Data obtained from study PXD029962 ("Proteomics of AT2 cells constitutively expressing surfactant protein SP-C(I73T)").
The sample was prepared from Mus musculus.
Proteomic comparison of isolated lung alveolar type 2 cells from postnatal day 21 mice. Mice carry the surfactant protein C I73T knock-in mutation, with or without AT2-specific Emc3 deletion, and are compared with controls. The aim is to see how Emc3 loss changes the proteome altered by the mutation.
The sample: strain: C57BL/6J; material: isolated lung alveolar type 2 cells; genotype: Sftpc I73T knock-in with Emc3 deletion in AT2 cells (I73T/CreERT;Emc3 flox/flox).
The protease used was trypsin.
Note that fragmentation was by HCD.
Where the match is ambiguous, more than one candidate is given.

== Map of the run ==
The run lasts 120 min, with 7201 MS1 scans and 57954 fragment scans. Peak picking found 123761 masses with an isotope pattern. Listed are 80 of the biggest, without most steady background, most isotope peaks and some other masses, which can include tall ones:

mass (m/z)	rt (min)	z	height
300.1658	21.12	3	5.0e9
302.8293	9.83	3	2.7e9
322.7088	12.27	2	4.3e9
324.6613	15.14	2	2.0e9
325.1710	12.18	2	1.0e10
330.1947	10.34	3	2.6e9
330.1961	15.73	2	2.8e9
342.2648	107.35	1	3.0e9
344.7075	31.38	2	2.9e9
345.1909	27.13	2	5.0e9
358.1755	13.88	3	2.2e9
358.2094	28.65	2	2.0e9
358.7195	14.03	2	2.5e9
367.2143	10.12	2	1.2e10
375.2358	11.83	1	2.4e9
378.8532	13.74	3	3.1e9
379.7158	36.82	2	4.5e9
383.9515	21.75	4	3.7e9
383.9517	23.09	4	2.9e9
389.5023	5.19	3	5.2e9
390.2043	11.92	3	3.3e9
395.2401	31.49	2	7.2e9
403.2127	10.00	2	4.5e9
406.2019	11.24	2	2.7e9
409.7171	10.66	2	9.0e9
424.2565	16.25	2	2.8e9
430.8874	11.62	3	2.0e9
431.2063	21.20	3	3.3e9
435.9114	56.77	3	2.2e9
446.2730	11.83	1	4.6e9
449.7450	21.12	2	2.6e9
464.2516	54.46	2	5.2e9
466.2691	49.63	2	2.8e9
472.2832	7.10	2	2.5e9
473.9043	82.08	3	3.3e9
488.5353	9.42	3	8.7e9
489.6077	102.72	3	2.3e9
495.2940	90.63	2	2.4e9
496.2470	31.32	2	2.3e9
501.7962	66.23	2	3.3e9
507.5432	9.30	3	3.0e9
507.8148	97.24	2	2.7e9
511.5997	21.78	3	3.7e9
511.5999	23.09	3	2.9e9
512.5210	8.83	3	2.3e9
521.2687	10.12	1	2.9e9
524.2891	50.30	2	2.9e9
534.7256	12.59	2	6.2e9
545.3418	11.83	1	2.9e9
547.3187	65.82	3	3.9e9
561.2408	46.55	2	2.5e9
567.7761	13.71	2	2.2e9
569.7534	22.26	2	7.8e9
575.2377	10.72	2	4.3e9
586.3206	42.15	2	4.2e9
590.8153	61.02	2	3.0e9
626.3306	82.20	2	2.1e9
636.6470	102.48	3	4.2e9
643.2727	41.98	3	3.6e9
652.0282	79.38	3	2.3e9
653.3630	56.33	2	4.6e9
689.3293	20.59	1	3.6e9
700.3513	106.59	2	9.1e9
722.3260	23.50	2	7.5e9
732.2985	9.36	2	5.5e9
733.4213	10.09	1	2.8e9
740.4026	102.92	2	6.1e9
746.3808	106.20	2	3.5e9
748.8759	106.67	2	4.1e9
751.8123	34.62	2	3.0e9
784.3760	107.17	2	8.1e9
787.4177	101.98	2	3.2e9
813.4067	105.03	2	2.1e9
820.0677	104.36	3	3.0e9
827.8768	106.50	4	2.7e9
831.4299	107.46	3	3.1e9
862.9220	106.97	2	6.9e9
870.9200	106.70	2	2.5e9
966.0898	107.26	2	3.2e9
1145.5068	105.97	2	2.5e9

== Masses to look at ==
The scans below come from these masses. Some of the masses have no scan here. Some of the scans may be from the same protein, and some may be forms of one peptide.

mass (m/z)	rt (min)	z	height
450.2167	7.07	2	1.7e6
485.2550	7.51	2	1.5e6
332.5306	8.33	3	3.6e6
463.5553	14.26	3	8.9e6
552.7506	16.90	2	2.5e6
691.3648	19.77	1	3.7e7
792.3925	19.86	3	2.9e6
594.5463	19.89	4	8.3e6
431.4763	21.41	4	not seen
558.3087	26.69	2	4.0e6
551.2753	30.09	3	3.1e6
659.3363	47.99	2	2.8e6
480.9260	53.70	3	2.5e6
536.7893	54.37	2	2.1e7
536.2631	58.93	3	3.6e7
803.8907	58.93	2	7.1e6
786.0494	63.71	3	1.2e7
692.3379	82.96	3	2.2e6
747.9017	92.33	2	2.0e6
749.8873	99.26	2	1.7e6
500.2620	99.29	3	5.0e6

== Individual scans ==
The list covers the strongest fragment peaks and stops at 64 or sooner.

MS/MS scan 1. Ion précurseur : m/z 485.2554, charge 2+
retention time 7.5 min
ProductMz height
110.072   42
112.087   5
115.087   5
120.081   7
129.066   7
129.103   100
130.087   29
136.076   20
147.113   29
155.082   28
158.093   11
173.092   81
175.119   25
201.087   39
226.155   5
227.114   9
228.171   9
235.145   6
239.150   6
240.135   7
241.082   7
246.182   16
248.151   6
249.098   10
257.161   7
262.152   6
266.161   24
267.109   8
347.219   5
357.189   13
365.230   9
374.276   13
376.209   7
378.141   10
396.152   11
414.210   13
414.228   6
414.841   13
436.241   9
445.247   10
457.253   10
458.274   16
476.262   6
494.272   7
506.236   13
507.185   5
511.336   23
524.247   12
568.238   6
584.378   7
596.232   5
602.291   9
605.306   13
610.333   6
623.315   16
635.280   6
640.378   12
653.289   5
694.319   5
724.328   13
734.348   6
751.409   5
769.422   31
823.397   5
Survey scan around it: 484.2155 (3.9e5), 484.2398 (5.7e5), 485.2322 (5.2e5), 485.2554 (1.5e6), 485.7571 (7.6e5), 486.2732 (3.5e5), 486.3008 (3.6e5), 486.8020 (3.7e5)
Assignment: HEEEAKVK 0.95
From: mRNA export factor GLE1 (Gle1, Q8R322)
Assignments: y1 at 147.11; y2 at 246.18; y3 at 374.28; b2 at 267.11; b3 at 396.15; b5 at 596.23; b6 at 724.33; b7 at 823.40; y1-H2O at 129.10; y1-NH3 at 130.09; y2-H2O at 228.17; b2-H2O at 249.10; b3-H2O at 378.14; b4-H2O at 507.19; a5 at 568.24; imm H at 110.07

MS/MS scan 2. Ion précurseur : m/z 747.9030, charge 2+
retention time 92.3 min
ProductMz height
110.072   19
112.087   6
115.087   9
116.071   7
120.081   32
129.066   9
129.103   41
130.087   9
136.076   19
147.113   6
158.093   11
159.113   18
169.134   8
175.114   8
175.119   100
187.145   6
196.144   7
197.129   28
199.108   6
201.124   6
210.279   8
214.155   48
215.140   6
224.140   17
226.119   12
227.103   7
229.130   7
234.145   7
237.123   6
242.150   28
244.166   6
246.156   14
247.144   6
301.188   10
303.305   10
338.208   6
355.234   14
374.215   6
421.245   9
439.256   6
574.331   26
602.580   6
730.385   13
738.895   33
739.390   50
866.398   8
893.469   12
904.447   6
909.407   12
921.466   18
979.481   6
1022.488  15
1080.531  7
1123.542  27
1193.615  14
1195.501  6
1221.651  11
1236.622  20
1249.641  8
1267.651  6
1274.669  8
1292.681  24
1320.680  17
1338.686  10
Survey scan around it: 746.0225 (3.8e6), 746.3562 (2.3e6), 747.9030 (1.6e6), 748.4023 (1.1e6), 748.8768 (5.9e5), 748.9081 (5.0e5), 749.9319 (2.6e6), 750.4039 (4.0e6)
Assignment: QLLTLSNELSQAR + a sodium ion in place of a proton (+21.982 Da) (site open) 0.90
From: Ezrin (Ezr, P26040)
Assignments: y1 at 175.12; y2 at 246.16; y3 at 374.22; y5 at 574.33; b2 at 242.15; b3 at 355.23; b8 at 921.47; b11 at 1249.64; b12 at 1320.68; y1-NH3 at 158.09; y2-NH3 at 229.13; y8-NH3 at 909.41; y9-NH3 at 1022.49; y10-NH3 at 1123.54; y11-NH3 at 1236.62; b2-H2O at 224.14; b3-NH3 at 338.21; b4-NH3 at 439.26; b8-NH3 at 904.45; a2 at 214.16; a8 at 893.47; a11 at 1221.65; a12 at 1292.68; p-H2O 2+ at 738.90; p-NH3 2+ at 739.39; internal LT-CO at 187.15; internal LT-H2O at 197.13; internal LS at 201.12; internal LT at 215.14; imm R-NH3 at 112.09

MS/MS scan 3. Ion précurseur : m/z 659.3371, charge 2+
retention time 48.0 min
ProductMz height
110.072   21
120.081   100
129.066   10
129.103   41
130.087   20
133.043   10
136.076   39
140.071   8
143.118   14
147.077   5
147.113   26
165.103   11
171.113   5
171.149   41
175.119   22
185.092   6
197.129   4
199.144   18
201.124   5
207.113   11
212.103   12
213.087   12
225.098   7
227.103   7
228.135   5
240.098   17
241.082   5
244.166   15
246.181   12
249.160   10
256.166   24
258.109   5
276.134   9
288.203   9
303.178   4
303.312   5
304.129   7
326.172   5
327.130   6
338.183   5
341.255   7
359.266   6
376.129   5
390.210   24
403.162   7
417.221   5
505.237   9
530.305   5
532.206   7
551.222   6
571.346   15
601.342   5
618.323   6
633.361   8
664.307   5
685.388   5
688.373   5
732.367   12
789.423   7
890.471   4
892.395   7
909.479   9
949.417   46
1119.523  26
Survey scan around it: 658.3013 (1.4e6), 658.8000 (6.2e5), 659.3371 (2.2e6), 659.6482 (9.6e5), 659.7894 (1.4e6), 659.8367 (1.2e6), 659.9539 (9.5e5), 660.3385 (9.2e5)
Assignment: VVGIGC(+57.02)NLDSQR 0.99
From: Ubiquitin-conjugating enzyme E2 variant 3 (Uevld, Q3U1V6)
Assignments: y1 at 175.12; y2 at 303.18; y3 at 390.21; y4 at 505.24; y5 at 618.32; y6 at 732.37; y7 at 892.40; y8 at 949.42; y10 at 1119.52; b2 at 199.14; b3 at 256.17; a2 at 171.15; internal GIG at 228.14; imm C(cam) at 133.04
Apparently also in the isolation window: SSFQESC(+57.02)QISHNPDIVK, 3+, precursor 659.31. Ions: y1 at 147.11; y2 at 246.18; y3 at 359.27; y5 at 571.35; y6 at 685.39; y8 at 909.48

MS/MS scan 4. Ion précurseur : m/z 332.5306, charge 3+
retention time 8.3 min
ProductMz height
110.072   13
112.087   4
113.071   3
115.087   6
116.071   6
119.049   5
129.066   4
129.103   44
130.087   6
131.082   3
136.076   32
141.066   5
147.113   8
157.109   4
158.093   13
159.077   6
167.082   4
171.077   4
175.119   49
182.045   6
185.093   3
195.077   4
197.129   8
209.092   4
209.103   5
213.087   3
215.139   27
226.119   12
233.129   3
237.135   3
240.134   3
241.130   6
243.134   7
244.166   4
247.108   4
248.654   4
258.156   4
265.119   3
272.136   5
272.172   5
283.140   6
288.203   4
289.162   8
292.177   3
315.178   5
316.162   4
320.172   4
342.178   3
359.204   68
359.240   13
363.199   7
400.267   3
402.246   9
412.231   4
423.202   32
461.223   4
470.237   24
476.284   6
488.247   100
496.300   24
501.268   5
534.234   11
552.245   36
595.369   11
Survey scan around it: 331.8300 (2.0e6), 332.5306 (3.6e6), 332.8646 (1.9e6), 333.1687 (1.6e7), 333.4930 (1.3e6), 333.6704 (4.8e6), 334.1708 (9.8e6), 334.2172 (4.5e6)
Assignment: TGNKVHAIR 0.99
From: 2,4-dienoyl-CoA reductase [(3E)-enoyl-CoA-producing], mitochondrial (Decr1, Q9CQ62)
Assignments: y1 at 175.12; y2 at 288.20; y3 at 359.24; y4 at 496.30; y4 2+ at 248.65; y5 at 595.37; b2 at 159.08; y1-H2O at 157.11; y1-NH3 at 158.09; b2-H2O at 141.07; a2 at 131.08; imm H at 110.07; imm R-NH3 at 112.09

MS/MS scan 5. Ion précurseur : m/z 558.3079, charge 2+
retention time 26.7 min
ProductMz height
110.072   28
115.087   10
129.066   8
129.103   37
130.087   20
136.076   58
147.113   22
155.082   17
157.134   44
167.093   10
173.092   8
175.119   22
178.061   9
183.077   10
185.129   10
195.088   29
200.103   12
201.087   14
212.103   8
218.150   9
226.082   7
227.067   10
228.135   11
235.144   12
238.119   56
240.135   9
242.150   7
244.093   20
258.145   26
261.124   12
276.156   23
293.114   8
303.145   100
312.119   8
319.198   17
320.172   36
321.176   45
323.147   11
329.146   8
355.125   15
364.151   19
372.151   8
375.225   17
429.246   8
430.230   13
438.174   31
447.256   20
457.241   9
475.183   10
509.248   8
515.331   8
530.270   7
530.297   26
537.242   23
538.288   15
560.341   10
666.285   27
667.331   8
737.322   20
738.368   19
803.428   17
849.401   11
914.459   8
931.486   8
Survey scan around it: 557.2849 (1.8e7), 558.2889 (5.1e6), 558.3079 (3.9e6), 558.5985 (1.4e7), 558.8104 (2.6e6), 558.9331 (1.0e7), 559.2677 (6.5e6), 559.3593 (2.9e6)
Assignment: ALQDQIQTAK 0.99
From: GRIP1-associated protein 1 (Gripap1, Q8VD04)
Assignments: y1 at 147.11; y2 at 218.15; y3 at 319.20; y4 at 447.26; y5 at 560.34; y7 at 803.43; y8 at 931.49; b2 at 185.13; y1-H2O at 129.10; y1-NH3 at 130.09; y4-H2O at 429.25; y4-NH3 at 430.23; y8-NH3 at 914.46; y8-H2O 2+ at 457.24; a2 at 157.13

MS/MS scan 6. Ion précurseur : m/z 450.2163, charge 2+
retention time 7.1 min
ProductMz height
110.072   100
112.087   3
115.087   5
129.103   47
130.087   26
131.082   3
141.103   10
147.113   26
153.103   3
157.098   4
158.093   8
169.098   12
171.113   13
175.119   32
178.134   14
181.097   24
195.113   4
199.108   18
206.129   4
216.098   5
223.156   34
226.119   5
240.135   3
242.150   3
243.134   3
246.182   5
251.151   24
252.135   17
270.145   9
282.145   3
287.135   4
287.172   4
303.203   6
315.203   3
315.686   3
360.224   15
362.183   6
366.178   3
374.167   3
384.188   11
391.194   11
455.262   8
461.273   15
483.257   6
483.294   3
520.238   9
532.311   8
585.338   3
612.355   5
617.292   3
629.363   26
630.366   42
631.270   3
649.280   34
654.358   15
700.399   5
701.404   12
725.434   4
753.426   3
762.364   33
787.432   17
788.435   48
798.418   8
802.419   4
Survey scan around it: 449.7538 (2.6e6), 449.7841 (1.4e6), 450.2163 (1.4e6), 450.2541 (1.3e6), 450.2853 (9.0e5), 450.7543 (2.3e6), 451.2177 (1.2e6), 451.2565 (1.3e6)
Assignment: HLEESER 0.99
From: Leucine-rich repeat-containing protein 45 (Lrrc45, Q8CIM1)
Assignments: y1 at 175.12; y3 at 391.19; y4 at 520.24; y5 at 649.28; y6 at 762.36; b2 at 251.15; y1-NH3 at 158.09; y2-NH3 at 287.14; y3-NH3 at 374.17; y5-H2O at 631.27; b3-H2O at 362.18; a2 at 223.16; imm H at 110.07; imm R-NH3 at 112.09

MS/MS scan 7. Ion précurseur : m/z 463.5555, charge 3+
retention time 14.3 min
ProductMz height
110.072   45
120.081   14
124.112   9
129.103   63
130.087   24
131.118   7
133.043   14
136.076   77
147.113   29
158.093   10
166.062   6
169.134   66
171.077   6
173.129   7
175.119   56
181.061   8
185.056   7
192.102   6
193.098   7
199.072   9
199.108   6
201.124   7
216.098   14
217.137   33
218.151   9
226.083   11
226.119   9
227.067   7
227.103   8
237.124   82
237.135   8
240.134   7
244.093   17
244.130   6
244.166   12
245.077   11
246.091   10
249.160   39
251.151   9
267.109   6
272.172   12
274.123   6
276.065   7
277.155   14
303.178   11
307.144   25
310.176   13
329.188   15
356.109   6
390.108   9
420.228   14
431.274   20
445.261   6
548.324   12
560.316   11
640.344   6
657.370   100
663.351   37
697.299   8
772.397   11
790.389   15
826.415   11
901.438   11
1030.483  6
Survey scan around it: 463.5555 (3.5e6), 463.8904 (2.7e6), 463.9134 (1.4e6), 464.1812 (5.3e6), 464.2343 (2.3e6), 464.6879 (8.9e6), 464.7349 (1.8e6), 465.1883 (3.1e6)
Assignment: IMNEEDPEKQR 0.99
From: PAT complex subunit CCDC47 (Ccdc47, Q9D024)
Assignments: y1 at 175.12; y2 at 303.18; y3 at 431.27; y4 at 560.32; y5 at 657.37; y5 2+ at 329.19; y6 at 772.40; y7 at 901.44; y8 at 1030.48; y1-NH3 at 158.09; y5-NH3 at 640.34; a2 at 217.14

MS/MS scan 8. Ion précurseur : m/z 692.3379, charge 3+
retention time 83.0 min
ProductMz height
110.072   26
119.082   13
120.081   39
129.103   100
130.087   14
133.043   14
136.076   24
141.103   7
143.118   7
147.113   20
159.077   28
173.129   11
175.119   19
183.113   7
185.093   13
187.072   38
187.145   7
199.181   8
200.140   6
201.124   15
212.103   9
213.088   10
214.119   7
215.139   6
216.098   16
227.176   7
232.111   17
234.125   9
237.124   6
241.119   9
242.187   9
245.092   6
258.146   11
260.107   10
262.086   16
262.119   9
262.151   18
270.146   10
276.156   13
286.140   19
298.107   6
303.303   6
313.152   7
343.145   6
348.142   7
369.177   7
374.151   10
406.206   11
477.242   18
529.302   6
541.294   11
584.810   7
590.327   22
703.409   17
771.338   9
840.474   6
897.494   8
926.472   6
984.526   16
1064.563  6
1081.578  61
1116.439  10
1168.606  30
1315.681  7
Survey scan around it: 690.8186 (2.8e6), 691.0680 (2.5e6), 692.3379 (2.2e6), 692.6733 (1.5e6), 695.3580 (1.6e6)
Assignment: DAVTC(+57.02)VNFSPSGHLLASGSR 0.99
From: POC1 centriolar protein homolog A (Poc1a, Q8JZX3)
Assignments: y1 at 175.12; y2 at 262.15; y4 at 406.21; y5 at 477.24; y6 at 590.33; y7 at 703.41; y8 at 840.47; y9 at 897.49; y10 at 984.53; y11 at 1081.58; y11 2+ at 541.29; y12 at 1168.61; y12 2+ at 584.81; y13 at 1315.68; b2 at 187.07; b3 at 286.14; y11-NH3 at 1064.56; b4-H2O at 369.18; a2 at 159.08; a3 at 258.15; internal VT-CO at 173.13; internal VT-H2O at 183.11; internal SP at 185.09; internal LL-CO at 199.18; internal VT at 201.12; internal VN at 214.12; internal ASG at 216.10; internal LL at 227.18; internal C(+57.02)V-CO at 232.11; internal NF-CO at 234.13; internal C(+57.02)V at 260.11; internal TC(+57.02) at 262.09; internal NF at 262.12; internal C(+57.02)VN at 374.15; imm H at 110.07; imm F at 120.08; imm C(cam) at 133.04

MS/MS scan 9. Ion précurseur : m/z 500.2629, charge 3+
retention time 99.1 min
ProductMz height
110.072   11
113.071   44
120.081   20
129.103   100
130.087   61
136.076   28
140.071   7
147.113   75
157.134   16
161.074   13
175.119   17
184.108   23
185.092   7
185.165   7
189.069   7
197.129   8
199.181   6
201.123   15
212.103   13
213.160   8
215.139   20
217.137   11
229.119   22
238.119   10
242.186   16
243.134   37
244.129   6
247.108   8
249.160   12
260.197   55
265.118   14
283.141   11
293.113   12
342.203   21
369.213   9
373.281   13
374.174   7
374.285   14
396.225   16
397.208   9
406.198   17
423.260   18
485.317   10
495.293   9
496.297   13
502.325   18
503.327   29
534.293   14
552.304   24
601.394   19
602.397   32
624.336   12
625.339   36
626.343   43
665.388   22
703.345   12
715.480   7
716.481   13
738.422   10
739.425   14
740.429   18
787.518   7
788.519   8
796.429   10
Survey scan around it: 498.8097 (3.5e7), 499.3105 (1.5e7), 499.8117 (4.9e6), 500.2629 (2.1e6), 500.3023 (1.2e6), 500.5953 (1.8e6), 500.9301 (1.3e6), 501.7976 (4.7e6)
Assignment: GMLKDSAMLEYLK 0.99
From: Ezrin (Ezr, P26040)
Assignments: y1 at 147.11; y2 at 260.20; y3 at 423.26; y4 at 552.30; y5 at 665.39; y6 at 796.43; b2 at 189.07; b7 at 703.35; y1-H2O at 129.10; y1-NH3 at 130.09; y2-H2O at 242.19; y4-H2O at 534.29; a2 at 161.07; internal MLE at 374.17; internal LEY at 406.20; imm Y at 136.08

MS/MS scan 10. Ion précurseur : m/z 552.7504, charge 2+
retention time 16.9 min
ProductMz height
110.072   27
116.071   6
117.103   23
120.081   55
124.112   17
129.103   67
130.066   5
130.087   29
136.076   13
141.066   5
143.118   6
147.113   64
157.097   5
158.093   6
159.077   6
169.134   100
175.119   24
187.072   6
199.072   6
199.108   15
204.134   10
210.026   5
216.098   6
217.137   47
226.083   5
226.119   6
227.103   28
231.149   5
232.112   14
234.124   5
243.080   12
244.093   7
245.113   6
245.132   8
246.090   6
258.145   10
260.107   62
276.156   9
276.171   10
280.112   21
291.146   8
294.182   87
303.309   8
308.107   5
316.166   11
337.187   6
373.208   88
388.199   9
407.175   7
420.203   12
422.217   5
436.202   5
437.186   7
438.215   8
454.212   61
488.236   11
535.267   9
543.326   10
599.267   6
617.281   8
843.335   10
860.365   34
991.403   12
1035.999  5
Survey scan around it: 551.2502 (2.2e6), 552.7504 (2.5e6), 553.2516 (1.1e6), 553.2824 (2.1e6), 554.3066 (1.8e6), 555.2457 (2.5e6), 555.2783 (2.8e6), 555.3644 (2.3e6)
Against scan 7, the neutral mass is about 284.16 Da lighter. Moved by the same mass: that scan's y3 to 147.11 (y1 here), y4 to 276.16 (y2 here), y5 to 373.21 (y3 here), y6 to 488.24 (y4 here), y7 to 617.28 (y5 here).
Assignment: IMNEEDPEK 0.99
From: PAT complex subunit CCDC47 (Ccdc47, Q9D024)
Assignments: y1 at 147.11; y2 at 276.16; y3 at 373.21; y4 at 488.24; y5 at 617.28; y7 at 860.37; y8 at 991.40; b2 at 245.13; y1-H2O at 129.10; y1-NH3 at 130.09; y2-H2O at 258.15; y5-H2O at 599.27; y7-NH3 at 843.34; a2 at 217.14

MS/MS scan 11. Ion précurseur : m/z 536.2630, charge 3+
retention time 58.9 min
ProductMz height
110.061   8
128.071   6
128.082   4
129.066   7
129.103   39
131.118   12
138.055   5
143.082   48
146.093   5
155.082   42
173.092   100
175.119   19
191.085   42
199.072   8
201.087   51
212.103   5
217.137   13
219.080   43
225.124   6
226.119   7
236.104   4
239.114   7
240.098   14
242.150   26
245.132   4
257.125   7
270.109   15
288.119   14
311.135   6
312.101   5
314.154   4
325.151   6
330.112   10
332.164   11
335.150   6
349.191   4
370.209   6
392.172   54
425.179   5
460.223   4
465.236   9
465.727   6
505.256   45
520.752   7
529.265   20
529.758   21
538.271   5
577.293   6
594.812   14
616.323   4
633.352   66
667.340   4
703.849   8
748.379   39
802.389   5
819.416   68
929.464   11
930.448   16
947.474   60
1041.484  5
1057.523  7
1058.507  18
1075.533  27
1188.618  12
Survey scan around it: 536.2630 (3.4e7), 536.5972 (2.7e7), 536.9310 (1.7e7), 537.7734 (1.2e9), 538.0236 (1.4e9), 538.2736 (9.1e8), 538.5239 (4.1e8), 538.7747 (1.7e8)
Assignment: AESMLQQADKLGC(+57.02)R 0.99
From: Plastin-3 (Pls3, Q99K51)
Assignments: y1 at 175.12; y2 at 335.15; y3 at 392.17; y4 at 505.26; y5 at 633.35; y6 at 748.38; y7 at 819.42; y8 at 947.47; y9 at 1075.53; y9 2+ at 538.27; y10 at 1188.62; y10 2+ at 594.81; y12 2+ at 703.85; b2 at 201.09; b3 at 288.12; y5-NH3 at 616.32; y7-NH3 at 802.39; y8-H2O at 929.46; y8-NH3 at 930.45; y8-H2O 2+ at 465.24; y8-NH3 2+ at 465.73; y9-H2O at 1057.52; y9-NH3 at 1058.51; y9-H2O 2+ at 529.27; y9-NH3 2+ at 529.76; b3-H2O at 270.11; a2 at 173.09; internal SM-CO at 191.09; internal ML-CO at 217.14; internal SM at 219.08; internal LQ at 242.15; internal ML at 245.13; internal QQ at 257.13; internal SML-H2O at 314.15; internal SML at 332.16; internal LQQ at 370.21; internal SMLQ at 460.22

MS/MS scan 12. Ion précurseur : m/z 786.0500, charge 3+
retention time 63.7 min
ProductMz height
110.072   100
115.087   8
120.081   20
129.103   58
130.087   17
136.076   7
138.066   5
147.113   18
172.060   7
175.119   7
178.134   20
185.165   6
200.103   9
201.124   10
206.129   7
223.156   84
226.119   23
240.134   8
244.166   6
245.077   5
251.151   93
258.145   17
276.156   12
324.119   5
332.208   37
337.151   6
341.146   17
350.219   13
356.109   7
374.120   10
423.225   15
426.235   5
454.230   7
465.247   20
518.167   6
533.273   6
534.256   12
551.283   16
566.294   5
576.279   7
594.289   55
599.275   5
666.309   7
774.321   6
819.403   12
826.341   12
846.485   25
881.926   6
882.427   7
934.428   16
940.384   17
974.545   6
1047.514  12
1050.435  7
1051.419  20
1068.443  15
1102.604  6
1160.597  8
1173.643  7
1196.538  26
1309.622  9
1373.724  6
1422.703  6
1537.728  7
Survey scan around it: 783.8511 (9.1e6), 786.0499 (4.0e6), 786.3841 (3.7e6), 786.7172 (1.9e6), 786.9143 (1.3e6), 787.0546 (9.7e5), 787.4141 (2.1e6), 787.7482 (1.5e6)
Assignment: no reliable match

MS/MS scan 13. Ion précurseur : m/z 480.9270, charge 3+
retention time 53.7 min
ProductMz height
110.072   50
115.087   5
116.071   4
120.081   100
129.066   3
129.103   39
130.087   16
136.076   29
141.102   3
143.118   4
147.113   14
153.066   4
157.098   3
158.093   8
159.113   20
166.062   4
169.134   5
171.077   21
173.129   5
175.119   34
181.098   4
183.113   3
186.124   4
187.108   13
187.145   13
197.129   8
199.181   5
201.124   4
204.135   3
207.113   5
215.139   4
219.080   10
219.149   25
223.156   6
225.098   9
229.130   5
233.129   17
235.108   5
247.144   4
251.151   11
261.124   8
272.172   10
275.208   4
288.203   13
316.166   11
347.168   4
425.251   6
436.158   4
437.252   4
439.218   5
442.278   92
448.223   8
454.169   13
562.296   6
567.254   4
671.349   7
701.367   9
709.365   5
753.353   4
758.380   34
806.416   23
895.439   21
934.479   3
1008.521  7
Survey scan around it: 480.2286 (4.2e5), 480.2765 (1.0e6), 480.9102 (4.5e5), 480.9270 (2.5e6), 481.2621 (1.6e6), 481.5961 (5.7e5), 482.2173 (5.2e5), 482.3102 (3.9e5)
Assignment: VFSVIHSNDPVAR 0.99
From: Integrator complex subunit 7 (Ints7, Q7TQK1)
Assignments: y1 at 175.12; y4 at 442.28; y6 at 671.35; y7 at 758.38; y8 at 895.44; y8 2+ at 448.22; y9 at 1008.52; b2 at 247.14; y1-NH3 at 158.09; y4-NH3 at 425.25; y8-H2O 2+ at 439.22; b3-H2O at 316.17; a2 at 219.15; internal SV-CO at 159.11; internal PV-CO at 169.13; internal SV at 187.11; internal PV at 197.13; internal FS-CO at 207.11; internal IH-CO at 223.16; internal HS at 225.10; internal FS at 235.11; internal IH at 251.15; internal SVIH at 437.25; internal HSND at 454.17; imm H at 110.07; imm F at 120.08

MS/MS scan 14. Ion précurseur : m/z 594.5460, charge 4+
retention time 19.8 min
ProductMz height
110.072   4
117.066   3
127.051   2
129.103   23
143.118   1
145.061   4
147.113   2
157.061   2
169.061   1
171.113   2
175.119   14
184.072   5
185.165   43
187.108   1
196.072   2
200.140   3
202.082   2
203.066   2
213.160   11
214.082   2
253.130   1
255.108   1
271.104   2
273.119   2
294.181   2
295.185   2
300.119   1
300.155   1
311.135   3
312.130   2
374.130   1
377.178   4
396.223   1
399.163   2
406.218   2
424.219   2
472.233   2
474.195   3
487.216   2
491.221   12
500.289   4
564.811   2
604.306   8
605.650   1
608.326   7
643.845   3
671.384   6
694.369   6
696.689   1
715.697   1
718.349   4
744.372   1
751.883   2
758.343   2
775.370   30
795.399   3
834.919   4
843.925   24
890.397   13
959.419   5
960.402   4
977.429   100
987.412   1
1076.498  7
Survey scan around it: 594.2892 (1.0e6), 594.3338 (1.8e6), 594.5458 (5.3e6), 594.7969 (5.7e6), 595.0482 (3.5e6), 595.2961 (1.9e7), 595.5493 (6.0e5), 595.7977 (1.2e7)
Assignment: GSSGGSGAKPSDTASEATRPATLNR 0.99
From: Eukaryotic translation initiation factor 4 gamma 1 (Eif4g1, Q6NZJ6)
Assignments: y1 at 175.12; y6 at 671.38; y9 2+ at 500.29; y10 2+ at 564.81; y11 2+ at 608.33; y12 2+ at 643.85; y13 2+ at 694.37; y14 2+ at 751.88; y15 2+ at 795.40; y16 2+ at 843.93; y17 3+ at 605.65; y23 3+ at 744.37; b2 at 145.06; y16-H2O 2+ at 834.92; b2-H2O at 127.05; b3-H2O at 214.08; b4-H2O at 271.10; a2 at 117.07; internal SGG-H2O at 184.07; internal SGG at 202.08; internal GSGA at 273.12; internal PSD at 300.12

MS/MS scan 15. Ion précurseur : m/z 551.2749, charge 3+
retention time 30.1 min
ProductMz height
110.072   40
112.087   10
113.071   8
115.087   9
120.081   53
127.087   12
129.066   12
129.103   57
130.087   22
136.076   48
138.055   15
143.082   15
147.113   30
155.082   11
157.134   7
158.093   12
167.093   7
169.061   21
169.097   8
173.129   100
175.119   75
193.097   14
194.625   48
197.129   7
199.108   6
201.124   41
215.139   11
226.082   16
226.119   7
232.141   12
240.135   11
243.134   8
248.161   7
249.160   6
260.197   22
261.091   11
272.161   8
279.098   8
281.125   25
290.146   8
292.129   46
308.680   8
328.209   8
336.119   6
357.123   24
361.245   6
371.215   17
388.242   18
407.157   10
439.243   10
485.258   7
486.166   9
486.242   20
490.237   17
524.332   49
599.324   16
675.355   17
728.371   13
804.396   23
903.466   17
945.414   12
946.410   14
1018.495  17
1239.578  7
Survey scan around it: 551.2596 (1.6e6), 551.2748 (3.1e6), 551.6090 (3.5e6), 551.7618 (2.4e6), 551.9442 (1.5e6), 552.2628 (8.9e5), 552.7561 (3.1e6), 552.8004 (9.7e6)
Assignment: SLAAAGYDVEK(+57.02)NNSR 0.75
From: Histone H1.1 (H1-1, P43275), if the peptide is right
Assignments: y1 at 175.12; y4 at 490.24; y5 at 675.36; y6 at 804.40; y7 at 903.47; y8 at 1018.50; b2 at 201.12; b3 at 272.16; y1-NH3 at 158.09; a2 at 173.13; internal AGY at 292.13; internal GYD at 336.12; internal AGYD at 407.16; imm R-NH3 at 112.09; imm Y at 136.08

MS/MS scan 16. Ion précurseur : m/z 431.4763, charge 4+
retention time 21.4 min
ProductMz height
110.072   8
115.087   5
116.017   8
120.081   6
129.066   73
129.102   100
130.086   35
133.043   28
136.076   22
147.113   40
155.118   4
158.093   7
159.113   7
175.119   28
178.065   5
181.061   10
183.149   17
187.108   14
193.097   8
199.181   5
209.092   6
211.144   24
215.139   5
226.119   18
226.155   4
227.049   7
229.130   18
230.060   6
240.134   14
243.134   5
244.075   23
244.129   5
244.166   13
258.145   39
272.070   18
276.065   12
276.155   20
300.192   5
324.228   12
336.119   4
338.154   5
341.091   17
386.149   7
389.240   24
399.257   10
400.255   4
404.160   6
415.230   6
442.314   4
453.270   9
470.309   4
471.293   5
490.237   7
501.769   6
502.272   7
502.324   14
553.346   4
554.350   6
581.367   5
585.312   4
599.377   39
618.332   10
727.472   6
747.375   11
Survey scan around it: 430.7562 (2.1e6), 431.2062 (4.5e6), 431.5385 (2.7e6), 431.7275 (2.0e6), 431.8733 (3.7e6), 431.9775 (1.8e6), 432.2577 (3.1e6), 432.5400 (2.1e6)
Assignment: KSLAAAGYDVEKNNSR 0.90
From: Histone H1.1 (H1-1, P43275)
Assignments: y1 at 175.12; y4 at 490.24; y5 at 618.33; y6 at 747.38; b4 at 400.26; b5 at 471.29; y1-NH3 at 158.09; imm Y at 136.08
Apparently also in the isolation window: EC(+57.02)C(+57.02)DKPLLEK, 3+, precursor 431.21. Ions: y1 at 147.11; y2 at 276.16; y3 at 389.24; y4 at 502.32; y5 at 599.38; y6 at 727.47

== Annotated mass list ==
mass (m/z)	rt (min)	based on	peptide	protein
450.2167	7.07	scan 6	HLEESER	Lrrc45
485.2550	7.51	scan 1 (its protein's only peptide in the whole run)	HEEEAKVK	Gle1 (rests on one peptide)
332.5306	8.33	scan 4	TGNKVHAIR	Decr1
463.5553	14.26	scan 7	IMNEEDPEKQR	Ccdc47
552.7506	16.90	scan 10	IMNEEDPEK	Ccdc47
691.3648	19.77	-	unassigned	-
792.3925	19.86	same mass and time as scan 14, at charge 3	GSSGGSGAKPSDTASEATRPATLNR	Eif4g1
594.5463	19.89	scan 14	GSSGGSGAKPSDTASEATRPATLNR	Eif4g1
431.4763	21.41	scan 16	KSLAAAGYDVEKNNSR	H1-1
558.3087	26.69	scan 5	ALQDQIQTAK	Gripap1
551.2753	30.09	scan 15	SLAAAGYDVEK(+57.02)NNSR (uncertain)	H1-1, if the peptide is right
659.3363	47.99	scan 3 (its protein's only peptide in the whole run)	VVGIGC(+57.02)NLDSQR	Uevld (rests on one peptide)
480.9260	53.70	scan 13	VFSVIHSNDPVAR	Ints7
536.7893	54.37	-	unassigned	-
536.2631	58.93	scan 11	AESMLQQADKLGC(+57.02)R	Pls3
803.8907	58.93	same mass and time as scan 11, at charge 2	AESMLQQADKLGC(+57.02)R	Pls3
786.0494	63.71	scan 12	unassigned	-
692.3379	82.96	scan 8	DAVTC(+57.02)VNFSPSGHLLASGSR	Poc1a
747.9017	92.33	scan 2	QLLTLSNELSQAR with a sodium ion in place of a proton (+21.982 Da) (unlocalised)	Ezr
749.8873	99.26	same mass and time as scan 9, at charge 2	GMLKDSAMLEYLK	Ezr
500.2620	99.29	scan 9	GMLKDSAMLEYLK	Ezr

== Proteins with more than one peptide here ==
- Scans 2 and 9: 2 peptides of Ezrin (Ezr, P26040). These scans cover residues 181-193 and 530-542 of its 586 residues.
- Scans 7 and 10: 2 peptides of PAT complex subunit CCDC47 (Ccdc47, Q9D024). These scans cover residues 444-454 of its 483 residues.